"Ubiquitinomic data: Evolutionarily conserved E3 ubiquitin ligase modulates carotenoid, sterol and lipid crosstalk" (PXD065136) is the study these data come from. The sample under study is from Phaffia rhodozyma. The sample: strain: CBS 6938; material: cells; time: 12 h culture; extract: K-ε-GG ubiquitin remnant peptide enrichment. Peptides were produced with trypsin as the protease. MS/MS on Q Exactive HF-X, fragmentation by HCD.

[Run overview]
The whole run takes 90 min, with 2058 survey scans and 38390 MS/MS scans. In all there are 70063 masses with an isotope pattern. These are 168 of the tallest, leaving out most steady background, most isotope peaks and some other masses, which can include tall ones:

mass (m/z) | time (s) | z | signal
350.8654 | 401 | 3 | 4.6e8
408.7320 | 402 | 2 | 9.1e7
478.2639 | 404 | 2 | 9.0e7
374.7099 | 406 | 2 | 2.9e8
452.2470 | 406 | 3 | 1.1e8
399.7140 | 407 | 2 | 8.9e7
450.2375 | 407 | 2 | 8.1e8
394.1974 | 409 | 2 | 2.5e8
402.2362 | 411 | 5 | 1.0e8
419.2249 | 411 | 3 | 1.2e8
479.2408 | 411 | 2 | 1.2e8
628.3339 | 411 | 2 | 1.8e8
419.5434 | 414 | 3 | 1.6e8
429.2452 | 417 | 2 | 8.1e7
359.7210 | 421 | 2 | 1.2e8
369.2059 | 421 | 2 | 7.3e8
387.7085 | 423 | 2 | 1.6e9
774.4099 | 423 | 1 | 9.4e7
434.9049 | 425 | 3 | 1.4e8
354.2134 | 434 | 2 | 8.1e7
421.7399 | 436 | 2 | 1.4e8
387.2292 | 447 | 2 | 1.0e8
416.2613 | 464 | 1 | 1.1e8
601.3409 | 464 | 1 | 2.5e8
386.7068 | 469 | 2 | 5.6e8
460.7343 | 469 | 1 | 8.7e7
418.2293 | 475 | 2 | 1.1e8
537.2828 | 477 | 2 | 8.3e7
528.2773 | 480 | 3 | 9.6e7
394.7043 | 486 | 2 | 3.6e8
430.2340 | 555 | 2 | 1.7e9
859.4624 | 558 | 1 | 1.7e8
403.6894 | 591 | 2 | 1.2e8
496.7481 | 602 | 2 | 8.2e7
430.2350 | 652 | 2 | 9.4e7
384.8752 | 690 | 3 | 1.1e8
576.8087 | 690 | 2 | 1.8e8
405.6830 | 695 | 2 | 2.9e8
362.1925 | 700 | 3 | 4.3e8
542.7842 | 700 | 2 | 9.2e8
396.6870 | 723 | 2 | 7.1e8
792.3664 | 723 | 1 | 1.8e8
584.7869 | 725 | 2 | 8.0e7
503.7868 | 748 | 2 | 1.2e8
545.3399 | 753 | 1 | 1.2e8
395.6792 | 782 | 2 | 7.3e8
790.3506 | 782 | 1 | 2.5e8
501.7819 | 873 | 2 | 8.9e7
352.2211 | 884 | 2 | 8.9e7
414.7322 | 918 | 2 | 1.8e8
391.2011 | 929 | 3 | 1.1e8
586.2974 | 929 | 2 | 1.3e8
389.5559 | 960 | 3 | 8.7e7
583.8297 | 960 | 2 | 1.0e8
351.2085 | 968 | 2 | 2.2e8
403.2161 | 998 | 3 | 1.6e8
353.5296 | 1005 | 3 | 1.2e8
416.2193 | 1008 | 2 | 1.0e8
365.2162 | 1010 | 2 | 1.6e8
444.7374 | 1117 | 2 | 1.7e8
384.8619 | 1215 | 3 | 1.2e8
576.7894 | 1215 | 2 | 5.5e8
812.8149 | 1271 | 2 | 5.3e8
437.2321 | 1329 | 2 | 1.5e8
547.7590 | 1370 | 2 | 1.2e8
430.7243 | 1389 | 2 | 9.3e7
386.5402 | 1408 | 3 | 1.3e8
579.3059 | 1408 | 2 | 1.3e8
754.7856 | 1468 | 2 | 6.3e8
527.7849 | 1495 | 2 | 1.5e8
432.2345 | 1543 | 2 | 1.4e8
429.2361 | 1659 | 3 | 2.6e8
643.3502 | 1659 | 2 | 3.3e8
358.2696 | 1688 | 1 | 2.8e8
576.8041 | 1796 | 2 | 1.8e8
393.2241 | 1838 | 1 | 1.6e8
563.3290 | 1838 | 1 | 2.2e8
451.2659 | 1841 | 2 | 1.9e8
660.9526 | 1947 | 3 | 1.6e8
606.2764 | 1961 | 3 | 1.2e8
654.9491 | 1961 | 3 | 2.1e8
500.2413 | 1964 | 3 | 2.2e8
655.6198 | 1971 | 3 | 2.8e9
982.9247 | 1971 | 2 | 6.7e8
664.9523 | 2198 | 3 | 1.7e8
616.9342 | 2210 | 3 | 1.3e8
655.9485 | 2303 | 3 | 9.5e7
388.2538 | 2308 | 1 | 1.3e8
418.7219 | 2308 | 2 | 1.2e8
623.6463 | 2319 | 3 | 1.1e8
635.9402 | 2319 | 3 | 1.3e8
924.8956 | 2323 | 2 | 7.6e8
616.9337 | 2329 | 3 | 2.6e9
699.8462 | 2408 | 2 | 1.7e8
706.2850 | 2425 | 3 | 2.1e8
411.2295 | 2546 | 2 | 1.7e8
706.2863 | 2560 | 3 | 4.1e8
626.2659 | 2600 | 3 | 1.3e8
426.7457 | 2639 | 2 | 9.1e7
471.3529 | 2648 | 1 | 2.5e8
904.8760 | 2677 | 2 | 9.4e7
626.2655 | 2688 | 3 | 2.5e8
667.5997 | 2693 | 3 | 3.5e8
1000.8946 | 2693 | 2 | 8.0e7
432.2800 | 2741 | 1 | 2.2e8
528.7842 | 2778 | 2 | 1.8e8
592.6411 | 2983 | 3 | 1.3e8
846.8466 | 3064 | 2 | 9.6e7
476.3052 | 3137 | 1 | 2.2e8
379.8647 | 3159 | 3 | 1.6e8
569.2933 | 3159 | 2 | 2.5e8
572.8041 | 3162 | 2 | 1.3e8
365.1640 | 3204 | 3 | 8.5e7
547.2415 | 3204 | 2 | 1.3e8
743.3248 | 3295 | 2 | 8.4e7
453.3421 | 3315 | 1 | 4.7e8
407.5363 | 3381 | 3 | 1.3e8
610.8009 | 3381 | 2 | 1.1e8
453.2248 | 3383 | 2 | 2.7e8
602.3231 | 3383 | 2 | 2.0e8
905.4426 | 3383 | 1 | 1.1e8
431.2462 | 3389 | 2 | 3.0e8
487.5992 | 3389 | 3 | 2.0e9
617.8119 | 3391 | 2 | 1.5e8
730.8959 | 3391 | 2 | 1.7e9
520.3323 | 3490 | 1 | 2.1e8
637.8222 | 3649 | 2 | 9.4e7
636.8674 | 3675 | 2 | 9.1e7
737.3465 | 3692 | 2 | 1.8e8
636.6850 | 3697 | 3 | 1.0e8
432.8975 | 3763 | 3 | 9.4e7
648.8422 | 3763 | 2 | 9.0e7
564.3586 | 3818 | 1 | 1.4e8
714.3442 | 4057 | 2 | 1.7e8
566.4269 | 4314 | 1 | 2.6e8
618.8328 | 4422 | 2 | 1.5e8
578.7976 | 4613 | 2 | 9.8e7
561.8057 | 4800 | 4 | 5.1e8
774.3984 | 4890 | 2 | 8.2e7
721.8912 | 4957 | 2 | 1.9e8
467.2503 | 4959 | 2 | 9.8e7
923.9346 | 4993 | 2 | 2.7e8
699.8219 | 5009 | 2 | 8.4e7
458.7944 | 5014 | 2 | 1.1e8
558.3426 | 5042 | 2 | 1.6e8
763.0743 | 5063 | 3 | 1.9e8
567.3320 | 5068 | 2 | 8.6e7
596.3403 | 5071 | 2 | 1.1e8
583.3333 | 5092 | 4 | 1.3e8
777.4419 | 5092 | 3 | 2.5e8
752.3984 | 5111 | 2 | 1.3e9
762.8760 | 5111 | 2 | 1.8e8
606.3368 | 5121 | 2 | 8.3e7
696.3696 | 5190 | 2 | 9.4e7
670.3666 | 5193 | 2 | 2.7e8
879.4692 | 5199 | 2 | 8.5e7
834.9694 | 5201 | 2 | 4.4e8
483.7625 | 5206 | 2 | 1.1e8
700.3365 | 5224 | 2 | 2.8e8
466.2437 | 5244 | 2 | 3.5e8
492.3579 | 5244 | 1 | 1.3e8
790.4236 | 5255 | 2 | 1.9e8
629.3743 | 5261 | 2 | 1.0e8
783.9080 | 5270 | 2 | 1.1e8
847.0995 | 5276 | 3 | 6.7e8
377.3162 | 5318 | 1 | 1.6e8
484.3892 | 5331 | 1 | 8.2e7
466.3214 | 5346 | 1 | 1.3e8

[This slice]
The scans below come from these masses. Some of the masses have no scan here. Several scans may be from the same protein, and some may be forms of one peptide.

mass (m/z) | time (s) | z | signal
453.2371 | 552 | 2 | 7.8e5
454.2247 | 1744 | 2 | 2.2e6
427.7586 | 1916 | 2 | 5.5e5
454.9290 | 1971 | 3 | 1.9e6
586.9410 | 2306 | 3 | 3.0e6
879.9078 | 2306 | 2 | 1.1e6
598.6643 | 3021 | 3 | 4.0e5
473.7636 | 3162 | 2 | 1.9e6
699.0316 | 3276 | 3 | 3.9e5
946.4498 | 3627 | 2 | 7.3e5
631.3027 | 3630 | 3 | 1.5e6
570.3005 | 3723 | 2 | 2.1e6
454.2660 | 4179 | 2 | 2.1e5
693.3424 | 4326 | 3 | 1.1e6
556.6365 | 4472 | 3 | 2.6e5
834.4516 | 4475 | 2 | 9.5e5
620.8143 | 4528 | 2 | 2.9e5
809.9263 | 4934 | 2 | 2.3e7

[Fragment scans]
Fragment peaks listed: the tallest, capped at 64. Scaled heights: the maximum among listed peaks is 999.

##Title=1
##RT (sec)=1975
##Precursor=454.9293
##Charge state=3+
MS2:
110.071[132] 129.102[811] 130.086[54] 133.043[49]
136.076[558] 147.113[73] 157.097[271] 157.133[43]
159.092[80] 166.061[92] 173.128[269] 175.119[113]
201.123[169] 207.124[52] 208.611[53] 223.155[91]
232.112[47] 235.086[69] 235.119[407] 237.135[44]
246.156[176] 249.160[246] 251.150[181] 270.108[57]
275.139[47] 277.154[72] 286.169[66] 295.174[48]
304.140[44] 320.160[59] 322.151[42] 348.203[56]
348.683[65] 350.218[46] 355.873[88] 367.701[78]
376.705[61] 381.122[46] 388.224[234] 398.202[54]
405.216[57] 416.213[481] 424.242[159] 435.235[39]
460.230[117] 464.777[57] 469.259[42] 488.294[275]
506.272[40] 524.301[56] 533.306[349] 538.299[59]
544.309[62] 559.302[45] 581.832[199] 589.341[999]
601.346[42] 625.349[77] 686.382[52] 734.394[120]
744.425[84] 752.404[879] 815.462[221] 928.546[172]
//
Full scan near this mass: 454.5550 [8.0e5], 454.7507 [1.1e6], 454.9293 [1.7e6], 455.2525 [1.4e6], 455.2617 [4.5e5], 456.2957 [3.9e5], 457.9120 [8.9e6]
Peak labels: H immonium (110.07) | y1-H2O (129.10) | y1-NH3 (130.09) | y1 (147.11) | a2 (173.13) | b2 (201.12) | y4 2+ (208.61) | int(PGD) (270.11) | int(SPH-H2O) (304.14) | int(SPH) (322.15) | int(PHL) (348.20) | y10 3+ (355.87) | y11 3+ (388.22) | y4-H2O (398.20) | y4 (416.21) | b4 (435.24) | y9 2+ (464.78) | int(PHLAS) (506.27) | y10-H2O 2+ (524.30) | y10 2+ (533.31) | y5 (544.31) | y11 2+ (581.83) | b6-H2O (601.35) | y12 2+ (625.35) | y7 (744.43) | y8 (815.46) | y9 (928.55)
Likeliest peptide: ISPHLASLKPGDK (very high)
Source protein: cytochrome-b5 reductase (CBR.2, A0A0S2RRX4, Phaffia rhodozyma)

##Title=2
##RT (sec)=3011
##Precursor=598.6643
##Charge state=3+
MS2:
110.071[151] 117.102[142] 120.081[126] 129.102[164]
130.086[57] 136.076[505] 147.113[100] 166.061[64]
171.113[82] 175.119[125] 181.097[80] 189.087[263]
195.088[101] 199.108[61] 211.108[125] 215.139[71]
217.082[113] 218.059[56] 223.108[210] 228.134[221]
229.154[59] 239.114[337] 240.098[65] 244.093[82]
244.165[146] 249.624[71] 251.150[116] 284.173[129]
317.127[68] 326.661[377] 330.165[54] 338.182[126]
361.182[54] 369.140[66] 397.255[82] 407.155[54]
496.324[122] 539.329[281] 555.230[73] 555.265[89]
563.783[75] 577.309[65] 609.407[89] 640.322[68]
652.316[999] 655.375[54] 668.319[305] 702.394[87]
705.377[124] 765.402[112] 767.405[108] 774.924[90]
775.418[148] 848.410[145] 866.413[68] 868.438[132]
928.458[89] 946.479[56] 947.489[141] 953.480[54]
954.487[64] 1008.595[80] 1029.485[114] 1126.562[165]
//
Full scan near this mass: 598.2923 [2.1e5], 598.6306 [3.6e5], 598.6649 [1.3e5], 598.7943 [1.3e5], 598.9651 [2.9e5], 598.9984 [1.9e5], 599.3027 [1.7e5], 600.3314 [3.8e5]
Peak labels: H immonium (110.07) | y1-H2O (129.10) | y1-NH3 (130.09) | y1 (147.11) | b2-NH3 (211.11) | b2 (228.13) | y2 (284.17) | b3-H2O (338.18) | y3 (397.26) | y4 (496.32) | y5 (609.41) | y10 2+ (655.38) | y12-H2O 2+ (774.92) | y12-NH3 2+ (775.42)
Likeliest peptide: VQQELDETK(+114.04)IVLHK (very high)
Source protein: Synaptobrevin homolog YKT6 (A0A0F7SPF2, Phaffia rhodozyma)
Likely co-fragmented peptide: THVGC(+57.02)IPTYLPGHGER/3 at m/z 598.63, with y1 (175.12) | b2 (239.11) | y3 (361.18) | b5 (555.23) | y5 (555.27) | y6 (652.32) | b6 (668.32) | y7 (765.40) | b8 (866.41) | y8 (928.46) | b9 (1029.49) | y10 (1126.56)

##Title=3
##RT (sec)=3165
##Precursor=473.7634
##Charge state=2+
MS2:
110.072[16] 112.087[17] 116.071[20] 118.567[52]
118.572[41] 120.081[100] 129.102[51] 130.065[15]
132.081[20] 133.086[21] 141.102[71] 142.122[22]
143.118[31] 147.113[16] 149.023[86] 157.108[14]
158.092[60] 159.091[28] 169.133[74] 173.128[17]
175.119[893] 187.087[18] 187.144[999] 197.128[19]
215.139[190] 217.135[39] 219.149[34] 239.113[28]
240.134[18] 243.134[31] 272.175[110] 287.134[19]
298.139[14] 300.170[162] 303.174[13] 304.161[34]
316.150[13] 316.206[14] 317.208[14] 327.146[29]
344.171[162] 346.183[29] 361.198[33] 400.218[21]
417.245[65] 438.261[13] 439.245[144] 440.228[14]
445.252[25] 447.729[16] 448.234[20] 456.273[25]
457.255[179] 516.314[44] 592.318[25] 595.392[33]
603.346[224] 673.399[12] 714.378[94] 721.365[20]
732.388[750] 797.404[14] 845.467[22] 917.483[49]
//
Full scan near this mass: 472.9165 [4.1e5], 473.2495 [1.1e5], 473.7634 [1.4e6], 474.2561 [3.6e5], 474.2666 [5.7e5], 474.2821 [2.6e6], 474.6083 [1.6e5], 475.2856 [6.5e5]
Peak labels: R-NH3 immonium (112.09) | y1-H2O (157.11) | y1-NH3 (158.09) | y1 (175.12) | a2 (187.14) | b2-H2O (197.13) | b2 (215.14) | int(IE) (243.13) | y2-NH3 (287.13) | int(ESV-H2O) (298.14) | y2 (304.16) | int(ESV) (316.15) | y3-NH3 (400.22) | y3 (417.25) | y4 (516.31) | y5 (603.35) | y6-H2O (714.38) | y6 (732.39) | y7 (845.47)
Likeliest peptide: TIESVLER (very high)
Source protein: Synaptobrevin homolog YKT6 (A0A0F7SPF2, Phaffia rhodozyma)
Likely co-fragmented peptide: FVEKPVEFVGNR/3 at m/z 474.26, with y3 (346.18) | y4 (445.25) | y5 (592.32) | y6 (721.37) | y8 (917.48)

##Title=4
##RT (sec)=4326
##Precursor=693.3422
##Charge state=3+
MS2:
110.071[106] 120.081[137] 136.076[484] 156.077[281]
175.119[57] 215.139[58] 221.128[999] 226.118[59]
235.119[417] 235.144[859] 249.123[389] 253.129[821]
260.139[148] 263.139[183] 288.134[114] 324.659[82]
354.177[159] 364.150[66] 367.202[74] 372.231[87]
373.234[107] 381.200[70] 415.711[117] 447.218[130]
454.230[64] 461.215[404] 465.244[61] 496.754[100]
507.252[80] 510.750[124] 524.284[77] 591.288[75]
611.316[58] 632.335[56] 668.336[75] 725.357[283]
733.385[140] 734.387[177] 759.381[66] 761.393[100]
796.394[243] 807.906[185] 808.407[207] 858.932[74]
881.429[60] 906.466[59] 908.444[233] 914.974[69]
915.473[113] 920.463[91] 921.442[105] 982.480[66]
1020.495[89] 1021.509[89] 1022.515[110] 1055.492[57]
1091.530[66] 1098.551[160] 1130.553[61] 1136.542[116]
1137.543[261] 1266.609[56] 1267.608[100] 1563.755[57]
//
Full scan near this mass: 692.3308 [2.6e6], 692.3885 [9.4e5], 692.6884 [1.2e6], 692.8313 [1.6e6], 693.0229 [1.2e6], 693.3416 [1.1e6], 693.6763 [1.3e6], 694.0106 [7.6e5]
Peak labels: H immonium (110.07) | Y immonium (136.08) | y1 (156.08) | int(PGA) (226.12) | y2-H2O (235.12) | a2 (235.14) | y2 (253.13) | b2 (263.14) | y3 (354.18) | int(PGALD) (454.23) | y5 (524.28) | int(PGALDH) (591.29) | y6 (611.32) | y7 (668.34) | y8 (725.36) | y9 (796.39) | y19 2+ (908.44) | y11 (1055.49)
Likeliest peptide: YVPGALDHGIC(+57.02)VAGGSGITPH (very high)
Source protein: cytochrome-b5 reductase (CBR.2, A0A0S2RRX4, Phaffia rhodozyma)

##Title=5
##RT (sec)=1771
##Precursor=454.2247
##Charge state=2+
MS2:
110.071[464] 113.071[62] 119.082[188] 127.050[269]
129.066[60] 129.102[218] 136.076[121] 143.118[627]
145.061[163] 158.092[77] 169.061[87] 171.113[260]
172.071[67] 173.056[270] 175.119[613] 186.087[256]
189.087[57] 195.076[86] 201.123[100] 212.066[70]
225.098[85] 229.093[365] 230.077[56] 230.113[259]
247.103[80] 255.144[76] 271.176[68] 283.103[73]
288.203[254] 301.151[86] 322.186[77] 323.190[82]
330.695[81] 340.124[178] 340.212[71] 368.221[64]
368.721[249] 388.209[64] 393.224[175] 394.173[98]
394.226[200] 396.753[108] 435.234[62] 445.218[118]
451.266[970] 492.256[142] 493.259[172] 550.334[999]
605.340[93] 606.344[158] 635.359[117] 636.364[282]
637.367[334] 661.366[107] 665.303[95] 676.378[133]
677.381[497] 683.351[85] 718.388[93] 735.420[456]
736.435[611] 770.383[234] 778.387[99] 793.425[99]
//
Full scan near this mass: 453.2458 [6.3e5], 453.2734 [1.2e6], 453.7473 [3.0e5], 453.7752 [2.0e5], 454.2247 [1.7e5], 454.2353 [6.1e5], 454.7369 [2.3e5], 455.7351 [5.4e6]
Peak labels: H immonium (110.07) | Y immonium (136.08) | y1-NH3 (158.09) | y1 (175.12) | b2 (225.10) | y2-NH3 (255.14) | p-H2O 2+ (445.22) | y5 (683.35) | y6 (770.38)
Likeliest peptide: HSYTFPR (high)
Source protein: Lectin VIP36, involved in the transport of glycoproteins carrying high mannose-type glycans (A0A0F7SU15, Phaffia rhodozyma)
Likely co-fragmented peptide: GDGQVYLR/2 at m/z 454.24, with b2 (173.06) | b3 (230.08) | y2 (288.20) | y3 (451.27) | y4 (550.33) | y6 (735.42)

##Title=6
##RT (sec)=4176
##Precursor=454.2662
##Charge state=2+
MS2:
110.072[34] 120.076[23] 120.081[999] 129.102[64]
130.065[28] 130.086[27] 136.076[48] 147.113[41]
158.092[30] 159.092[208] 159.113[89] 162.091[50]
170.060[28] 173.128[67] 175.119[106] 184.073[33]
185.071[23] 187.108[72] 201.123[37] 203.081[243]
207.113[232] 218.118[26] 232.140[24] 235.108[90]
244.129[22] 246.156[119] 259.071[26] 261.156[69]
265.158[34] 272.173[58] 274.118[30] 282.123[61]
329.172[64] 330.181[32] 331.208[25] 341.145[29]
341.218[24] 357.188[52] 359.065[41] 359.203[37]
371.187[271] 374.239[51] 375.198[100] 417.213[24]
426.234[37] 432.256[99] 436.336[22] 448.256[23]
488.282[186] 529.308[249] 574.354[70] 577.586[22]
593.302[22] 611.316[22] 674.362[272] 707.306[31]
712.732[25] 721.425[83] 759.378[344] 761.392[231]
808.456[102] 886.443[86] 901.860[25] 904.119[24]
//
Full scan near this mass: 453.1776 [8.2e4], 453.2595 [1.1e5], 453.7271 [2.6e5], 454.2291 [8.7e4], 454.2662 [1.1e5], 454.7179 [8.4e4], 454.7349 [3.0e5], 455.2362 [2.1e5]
Peak labels: F immonium (120.08) | y1-H2O (129.10) | y1-NH3 (130.09) | y1 (147.11) | a2 (159.11) | b2 (187.11) | y2-NH3 (244.13) | y2 (261.16) | int(LLN) (341.22) | y3 (374.24) | y5 (574.35) | y6 (721.43) | y7 (808.46)
Likeliest peptide: VSFSLLNK (very high)
Source protein: Synaptobrevin homolog YKT6 (A0A0F7SPF2, Phaffia rhodozyma)
Likely co-fragmented peptide: FSWIEAR/2 at m/z 454.74, with y1 (175.12) | b2 (235.11) | y2 (246.16) | y3 (375.20) | y4 (488.28) | y5 (674.36) | y6 (761.39)

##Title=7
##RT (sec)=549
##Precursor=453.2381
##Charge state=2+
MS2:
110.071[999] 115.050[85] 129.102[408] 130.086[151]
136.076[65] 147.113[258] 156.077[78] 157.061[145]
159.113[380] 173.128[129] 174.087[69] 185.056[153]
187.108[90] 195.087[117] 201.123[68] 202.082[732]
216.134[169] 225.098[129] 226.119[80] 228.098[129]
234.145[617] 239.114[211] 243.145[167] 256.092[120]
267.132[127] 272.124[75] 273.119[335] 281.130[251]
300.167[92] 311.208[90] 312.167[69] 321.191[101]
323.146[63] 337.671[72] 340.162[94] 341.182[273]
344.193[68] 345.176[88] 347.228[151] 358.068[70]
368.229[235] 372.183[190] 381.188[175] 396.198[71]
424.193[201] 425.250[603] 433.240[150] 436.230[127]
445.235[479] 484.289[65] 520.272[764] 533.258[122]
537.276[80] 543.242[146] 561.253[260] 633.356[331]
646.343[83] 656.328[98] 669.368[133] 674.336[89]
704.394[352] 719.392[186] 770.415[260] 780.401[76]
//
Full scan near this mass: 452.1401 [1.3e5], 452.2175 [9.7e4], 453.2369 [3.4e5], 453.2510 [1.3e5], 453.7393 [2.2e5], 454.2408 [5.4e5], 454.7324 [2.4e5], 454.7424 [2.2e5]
Peak labels: y1-H2O (129.10) | y1-NH3 (130.09) | y1 (147.11) | a2 (174.09) | b2-NH3 (185.06) | b2 (202.08) | y2-H2O (216.13) | y2 (234.15) | b3-NH3 (256.09) | b3 (273.12) | y3-H2O (344.19) | y3-NH3 (345.18) | y4 (433.24) | y5 (520.27) | y6 (633.36) | y7 (704.39)
Likeliest peptide: SNALSAQSK (very high)
Source protein: Synaptobrevin homolog YKT6 (A0A0F7SPF2, Phaffia rhodozyma)

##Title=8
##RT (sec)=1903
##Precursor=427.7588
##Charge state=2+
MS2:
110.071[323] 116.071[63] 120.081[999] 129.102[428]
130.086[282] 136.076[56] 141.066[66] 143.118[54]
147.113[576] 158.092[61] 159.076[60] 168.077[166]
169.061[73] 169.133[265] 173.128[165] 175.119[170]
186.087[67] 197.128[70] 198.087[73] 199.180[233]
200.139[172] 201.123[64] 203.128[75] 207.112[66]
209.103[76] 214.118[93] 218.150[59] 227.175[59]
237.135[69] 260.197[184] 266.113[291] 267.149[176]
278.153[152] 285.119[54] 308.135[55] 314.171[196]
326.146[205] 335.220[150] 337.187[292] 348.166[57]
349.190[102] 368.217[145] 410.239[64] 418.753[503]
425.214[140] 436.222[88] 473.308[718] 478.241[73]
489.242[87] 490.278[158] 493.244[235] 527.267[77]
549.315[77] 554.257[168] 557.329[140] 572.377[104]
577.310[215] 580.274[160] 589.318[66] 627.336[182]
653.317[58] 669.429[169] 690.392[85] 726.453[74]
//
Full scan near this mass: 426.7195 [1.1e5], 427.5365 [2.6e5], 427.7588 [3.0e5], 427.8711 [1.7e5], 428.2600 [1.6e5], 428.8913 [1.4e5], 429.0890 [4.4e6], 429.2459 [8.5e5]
Peak labels: y1-H2O (129.10) | y1-NH3 (130.09) | y1 (147.11) | a2 (158.09) | b2-H2O (168.08) | b2-NH3 (169.06) | b2 (186.09) | int(VGG) (214.12) | y2 (260.20) | b3-NH3 (266.11) | y7 2+ (335.22) | int(PVGGV) (410.24) | p-H2O 2+ (418.75) | y5 (473.31) | b6-H2O (478.24) | y6 (572.38) | b7-H2O (577.31) | y7 (669.43) | b8-H2O (690.39) | y8 (726.45)
Likeliest peptide: QGPVGGVLK (very high)
Source protein: cytochrome-b5 reductase (CBR.2, A0A0S2RRX4, Phaffia rhodozyma)
Likely co-fragmented peptide: STHVEFSGSAMK/3 at m/z 427.54, with y2 (278.15) | b3 (326.15) | y3 (349.19) | b4 (425.21) | y4 (436.22) | y5 (493.24) | b5 (554.26) | y6 (580.27)

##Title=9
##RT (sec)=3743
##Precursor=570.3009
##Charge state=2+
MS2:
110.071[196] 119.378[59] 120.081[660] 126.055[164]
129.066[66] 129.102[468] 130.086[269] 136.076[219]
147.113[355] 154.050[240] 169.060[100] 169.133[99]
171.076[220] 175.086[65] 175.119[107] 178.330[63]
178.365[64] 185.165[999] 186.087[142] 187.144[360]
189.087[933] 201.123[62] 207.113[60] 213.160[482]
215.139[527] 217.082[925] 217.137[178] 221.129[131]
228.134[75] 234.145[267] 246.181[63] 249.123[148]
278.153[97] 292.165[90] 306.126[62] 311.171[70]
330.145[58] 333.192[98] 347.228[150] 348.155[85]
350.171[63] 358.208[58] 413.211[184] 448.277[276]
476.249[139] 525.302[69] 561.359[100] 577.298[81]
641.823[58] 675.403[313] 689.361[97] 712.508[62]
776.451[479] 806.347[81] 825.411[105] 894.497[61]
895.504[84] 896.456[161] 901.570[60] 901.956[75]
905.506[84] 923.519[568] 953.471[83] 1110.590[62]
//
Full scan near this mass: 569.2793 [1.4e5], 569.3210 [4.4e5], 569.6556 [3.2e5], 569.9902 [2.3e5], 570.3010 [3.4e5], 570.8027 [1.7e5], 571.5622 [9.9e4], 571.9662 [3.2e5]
Peak labels: F immonium (120.08) | y1-H2O (129.10) | y1-NH3 (130.09) | y1 (147.11) | int(LT-CO) (187.14) | a2 (189.09) | int(LS) (201.12) | int(LT) (215.14) | b2 (217.08) | int(FT-CO) (221.13) | int(NL) (228.13) | y2 (234.15) | int(FT) (249.12) | y3 (347.23) | y4 (448.28) | int(FTNL) (476.25) | y5 (561.36) | y6 (675.40) | y7 (776.45) | y8-H2O (905.51) | y8 (923.52)
Likeliest peptide: SEFTNLTLSK (very high)
Source protein: cytochrome-b5 reductase (CBR.2, A0A0S2RRX4, Phaffia rhodozyma)

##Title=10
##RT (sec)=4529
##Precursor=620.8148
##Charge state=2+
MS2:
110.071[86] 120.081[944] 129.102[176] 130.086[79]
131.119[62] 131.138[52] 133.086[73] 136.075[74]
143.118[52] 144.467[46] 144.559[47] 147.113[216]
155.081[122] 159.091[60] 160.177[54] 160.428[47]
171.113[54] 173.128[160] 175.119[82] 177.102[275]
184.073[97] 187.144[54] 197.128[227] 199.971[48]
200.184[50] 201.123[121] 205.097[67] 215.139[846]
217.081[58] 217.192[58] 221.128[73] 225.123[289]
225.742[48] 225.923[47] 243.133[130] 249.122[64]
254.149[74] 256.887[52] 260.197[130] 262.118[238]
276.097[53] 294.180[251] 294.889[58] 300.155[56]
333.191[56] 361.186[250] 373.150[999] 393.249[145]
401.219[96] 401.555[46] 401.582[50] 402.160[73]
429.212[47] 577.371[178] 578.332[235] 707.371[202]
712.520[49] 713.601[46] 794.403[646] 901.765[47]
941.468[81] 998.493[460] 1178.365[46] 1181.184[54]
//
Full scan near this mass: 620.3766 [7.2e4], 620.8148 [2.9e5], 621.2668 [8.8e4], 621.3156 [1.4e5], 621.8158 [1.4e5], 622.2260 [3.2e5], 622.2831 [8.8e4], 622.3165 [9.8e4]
Peak labels: F immonium (120.08) | y1-H2O (129.10) | y1-NH3 (130.09) | int(LG-CO) (143.12) | y1 (147.11) | int(LG) (171.11) | int(GF-CO) (177.10) | int(GF) (205.10) | a2 (215.14) | int(SE) (217.08) | b2-H2O (225.12) | b2 (243.13) | y2 (294.18) | b3 (300.16) | y3 (393.25) | int(SEGQ) (402.16) | b4-H2O (429.21) | y5 (578.33) | y6 (707.37) | y7 (794.40) | y8 (941.47) | y9 (998.49)
Likeliest peptide: ELGFSEGQVFK (very high)
Source protein: cytochrome-b5 reductase (CBR.2, A0A0S2RRX4, Phaffia rhodozyma)

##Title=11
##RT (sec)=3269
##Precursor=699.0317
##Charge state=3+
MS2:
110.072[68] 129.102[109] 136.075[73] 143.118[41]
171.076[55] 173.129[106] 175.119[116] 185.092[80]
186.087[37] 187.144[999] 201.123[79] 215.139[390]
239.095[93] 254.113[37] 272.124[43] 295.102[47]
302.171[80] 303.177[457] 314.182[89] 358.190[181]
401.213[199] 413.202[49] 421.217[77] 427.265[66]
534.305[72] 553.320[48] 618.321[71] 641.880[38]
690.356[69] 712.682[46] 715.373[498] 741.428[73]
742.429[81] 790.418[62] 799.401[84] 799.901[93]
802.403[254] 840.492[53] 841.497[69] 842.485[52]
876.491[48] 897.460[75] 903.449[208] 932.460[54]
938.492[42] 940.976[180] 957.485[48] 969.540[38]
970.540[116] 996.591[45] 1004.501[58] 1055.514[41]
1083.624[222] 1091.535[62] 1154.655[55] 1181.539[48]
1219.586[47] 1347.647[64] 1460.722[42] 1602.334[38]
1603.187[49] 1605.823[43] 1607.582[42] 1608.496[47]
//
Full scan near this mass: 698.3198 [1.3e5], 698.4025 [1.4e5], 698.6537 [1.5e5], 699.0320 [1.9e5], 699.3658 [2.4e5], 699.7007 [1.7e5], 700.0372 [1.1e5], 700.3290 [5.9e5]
Peak labels: H immonium (110.07) | int(LS-CO) (173.13) | y1 (175.12) | int(SP) (185.09) | a2 (187.14) | int(LS) (201.12) | b2 (215.14) | int(SPS-H2O) (254.11) | int(SPS) (272.12) | b3 (302.17) | y2 (303.18) | y6 2+ (358.19) | int(PSLD) (413.20) | int(SPVH) (421.22) | y5 (618.32) | y6 (715.37) | y14 2+ (799.40) | y14 2+ isotope (799.90) | y7 (802.40) | b8 (876.49) | y16 2+ (897.46) | y8 (903.45) | y17-NH3 2+ (932.46) | y17 2+ (940.98) | y9 (1004.50) | y10 (1091.54) | y11 (1219.59) | y12 (1347.65) | y13 (1460.72)
Likeliest peptide: TLSPVHIQQSTTSPSLDQR (very high)
Source protein: Uncharacterized protein (A0A0F7SMP7, Phaffia rhodozyma)

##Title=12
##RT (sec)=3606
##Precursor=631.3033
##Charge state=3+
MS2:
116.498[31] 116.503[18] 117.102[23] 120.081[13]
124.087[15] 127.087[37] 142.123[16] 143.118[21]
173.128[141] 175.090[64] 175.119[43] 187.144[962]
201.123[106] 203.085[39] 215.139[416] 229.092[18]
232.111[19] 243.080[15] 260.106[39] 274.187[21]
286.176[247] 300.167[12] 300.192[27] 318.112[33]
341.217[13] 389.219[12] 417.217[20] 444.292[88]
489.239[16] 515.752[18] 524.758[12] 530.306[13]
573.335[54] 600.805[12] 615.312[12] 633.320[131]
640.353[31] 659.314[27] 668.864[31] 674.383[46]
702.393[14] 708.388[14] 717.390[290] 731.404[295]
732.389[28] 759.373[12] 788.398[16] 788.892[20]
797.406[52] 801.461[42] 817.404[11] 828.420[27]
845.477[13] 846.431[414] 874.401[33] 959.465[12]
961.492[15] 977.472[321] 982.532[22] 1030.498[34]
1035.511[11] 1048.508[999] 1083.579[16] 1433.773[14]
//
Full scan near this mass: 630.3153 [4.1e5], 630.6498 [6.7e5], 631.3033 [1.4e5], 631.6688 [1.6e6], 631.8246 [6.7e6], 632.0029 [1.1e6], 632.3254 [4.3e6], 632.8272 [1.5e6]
Peak labels: y1 (175.12) | y3 (417.22) | y4 (530.31) | b6 (659.31) | y6 (759.37) | y7 (874.40)
Likeliest peptide: THSLYGPYVDNDLQNR (high)
Source protein: Lectin VIP36, involved in the transport of glycoproteins carrying high mannose-type glycans (A0A0F7SU15, Phaffia rhodozyma)
Likely co-fragmented peptide: TVVC(+57.02)PGPVTHLVPGTGSSK/3 at m/z 631.67, with b2 (201.12) | b3 (300.19) | y7 (633.32) | y8 (732.39) | y9 (845.48) | y10 (982.53) | y11 (1083.58) | y15 (1433.77)

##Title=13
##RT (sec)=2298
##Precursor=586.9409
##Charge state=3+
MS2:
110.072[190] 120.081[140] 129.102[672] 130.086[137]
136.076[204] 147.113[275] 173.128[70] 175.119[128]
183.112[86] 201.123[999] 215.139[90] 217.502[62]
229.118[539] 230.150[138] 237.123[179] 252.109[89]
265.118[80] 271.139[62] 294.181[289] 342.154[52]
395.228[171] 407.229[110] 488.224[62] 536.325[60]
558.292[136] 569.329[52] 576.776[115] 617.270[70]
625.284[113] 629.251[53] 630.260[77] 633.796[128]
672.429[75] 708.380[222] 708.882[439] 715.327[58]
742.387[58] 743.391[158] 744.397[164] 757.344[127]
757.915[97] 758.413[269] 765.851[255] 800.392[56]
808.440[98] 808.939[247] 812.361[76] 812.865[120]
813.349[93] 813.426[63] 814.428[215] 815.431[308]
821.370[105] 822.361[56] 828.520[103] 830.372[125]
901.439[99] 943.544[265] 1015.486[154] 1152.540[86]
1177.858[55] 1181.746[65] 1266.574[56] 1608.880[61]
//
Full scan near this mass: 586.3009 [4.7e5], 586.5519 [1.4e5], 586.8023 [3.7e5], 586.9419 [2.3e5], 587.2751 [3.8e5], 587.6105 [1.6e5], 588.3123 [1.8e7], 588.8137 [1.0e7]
Peak labels: H immonium (110.07) | F immonium (120.08) | y1-H2O (129.10) | y1-NH3 (130.09) | Y immonium (136.08) | y1 (147.11) | a2 (201.12) | b2 (229.12) | int(TY-CO) (237.12) | int(NH) (252.11) | int(TY) (265.12) | y4-NH3 2+ (271.14) | y2 (294.18) | y3 (395.23) | y4 (558.29) | y9 2+ (576.78) | y10-NH3 2+ (625.28) | y10 2+ (633.80) | y11 2+ (715.33) | y12-NH3 2+ (757.34) | y12 2+ (765.85) | y6 (800.39) | y13-H2O 2+ (821.37) | y13 2+ (830.37) | y7 (901.44) | y8 (1015.49) | y9 (1152.54) | y10 (1266.57)
Likeliest peptide: VETYNHNTNQYTFK (very high)
Source protein: cytochrome-b5 reductase (CBR.2, A0A0S2RRX4, Phaffia rhodozyma)

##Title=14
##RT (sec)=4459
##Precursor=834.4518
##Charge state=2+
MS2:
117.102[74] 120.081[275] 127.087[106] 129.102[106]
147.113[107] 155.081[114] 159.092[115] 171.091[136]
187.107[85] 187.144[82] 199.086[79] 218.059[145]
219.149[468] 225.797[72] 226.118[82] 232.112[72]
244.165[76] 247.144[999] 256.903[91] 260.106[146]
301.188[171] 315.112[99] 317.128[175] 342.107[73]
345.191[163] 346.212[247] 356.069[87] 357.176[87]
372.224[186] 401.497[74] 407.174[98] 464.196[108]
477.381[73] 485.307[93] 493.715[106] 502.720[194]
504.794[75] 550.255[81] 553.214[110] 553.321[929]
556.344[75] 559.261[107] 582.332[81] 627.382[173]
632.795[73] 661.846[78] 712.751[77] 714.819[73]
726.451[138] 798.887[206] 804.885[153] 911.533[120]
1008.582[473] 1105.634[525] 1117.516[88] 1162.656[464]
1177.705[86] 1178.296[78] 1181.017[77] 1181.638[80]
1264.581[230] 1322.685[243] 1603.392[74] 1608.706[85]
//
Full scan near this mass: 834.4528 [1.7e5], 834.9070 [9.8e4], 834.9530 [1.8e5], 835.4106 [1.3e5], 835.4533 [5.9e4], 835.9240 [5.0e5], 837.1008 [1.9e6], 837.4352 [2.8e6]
Peak labels: F immonium (120.08) | int(GP-CO) (127.09) | y1-H2O (129.10) | y1 (147.11) | int(GP) (155.08) | int(C(+57.02)G) (218.06) | a2 (219.15) | int(AGP) (226.12) | int(VC(+57.02)-CO) (232.11) | y2 (244.17) | b2 (247.14) | int(VC(+57.02)) (260.11) | y3 (301.19) | int(C(+57.02)GP) (315.11) | int(VC(+57.02)G) (317.13) | b3 (346.21) | y4 (372.22) | int(FVC(+57.02)) (407.17) | int(FVC(+57.02)G) (464.20) | y5 (485.31) | y11 2+ (504.79) | y12 2+ (553.32) | y6 (556.34) | y7 (627.38) | y14 2+ (661.85) | y8 (726.45) | y10 (911.53) | y11 (1008.58) | y12 (1105.63) | y13 (1162.66) | y14 (1322.69)
Likeliest peptide: VFVC(+57.02)GPPGQVAAIAGPK (very high)
Source protein: cytochrome-b5 reductase (CBR.2, A0A0S2RRX4, Phaffia rhodozyma)

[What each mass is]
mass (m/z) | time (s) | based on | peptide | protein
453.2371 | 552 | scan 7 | SNALSAQSK | Synaptobrevin homolog YKT6 (A0A0F7SPF2)
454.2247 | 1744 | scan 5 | HSYTFPR | Lectin VIP36, involved in the transport of glycoproteins carrying high mannose-type glycans (A0A0F7SU15)
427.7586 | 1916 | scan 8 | QGPVGGVLK | CBR.2
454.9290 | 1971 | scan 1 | ISPHLASLKPGDK | CBR.2
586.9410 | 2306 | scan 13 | VETYNHNTNQYTFK | CBR.2
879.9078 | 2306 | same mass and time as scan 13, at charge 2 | VETYNHNTNQYTFK | CBR.2
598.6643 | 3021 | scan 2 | VQQELDETK(+114.04)IVLHK | Synaptobrevin homolog YKT6 (A0A0F7SPF2)
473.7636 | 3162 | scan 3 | TIESVLER | Synaptobrevin homolog YKT6 (A0A0F7SPF2)
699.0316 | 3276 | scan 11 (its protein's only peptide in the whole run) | TLSPVHIQQSTTSPSLDQR | Uncharacterized protein (A0A0F7SMP7) (rests on one peptide)
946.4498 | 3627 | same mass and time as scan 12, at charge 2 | THSLYGPYVDNDLQNR | Lectin VIP36, involved in the transport of glycoproteins carrying high mannose-type glycans (A0A0F7SU15)
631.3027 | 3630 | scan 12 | THSLYGPYVDNDLQNR | Lectin VIP36, involved in the transport of glycoproteins carrying high mannose-type glycans (A0A0F7SU15)
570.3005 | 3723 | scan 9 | SEFTNLTLSK | CBR.2
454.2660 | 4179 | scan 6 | VSFSLLNK | Synaptobrevin homolog YKT6 (A0A0F7SPF2)
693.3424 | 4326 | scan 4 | YVPGALDHGIC(+57.02)VAGGSGITPH | CBR.2
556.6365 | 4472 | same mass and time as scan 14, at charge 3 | VFVC(+57.02)GPPGQVAAIAGPK | CBR.2
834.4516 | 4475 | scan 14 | VFVC(+57.02)GPPGQVAAIAGPK | CBR.2
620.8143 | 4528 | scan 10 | ELGFSEGQVFK | CBR.2
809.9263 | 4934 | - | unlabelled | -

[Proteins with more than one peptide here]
- Scans 1, 4, 8, 9, 10, 13 and 14: 7 peptides of cytochrome-b5 reductase (CBR.2, A0A0S2RRX4, Phaffia rhodozyma). These scans cover residues 73-96, 158-170, 182-202, 289-305 and 310-329 of its 330 residues.
- Scans 2, 3, 6 and 7: 4 peptides of Synaptobrevin homolog YKT6 (A0A0F7SPF2, Phaffia rhodozyma). These scans cover residues 89-96, 134-155 and 166-174 of its 190 residues.
- Scans 5 and 12: 2 peptides of Lectin VIP36, involved in the transport of glycoproteins carrying high mannose-type glycans (A0A0F7SU15, Phaffia rhodozyma). These scans cover residues 44-59 and 155-161 of its 329 residues.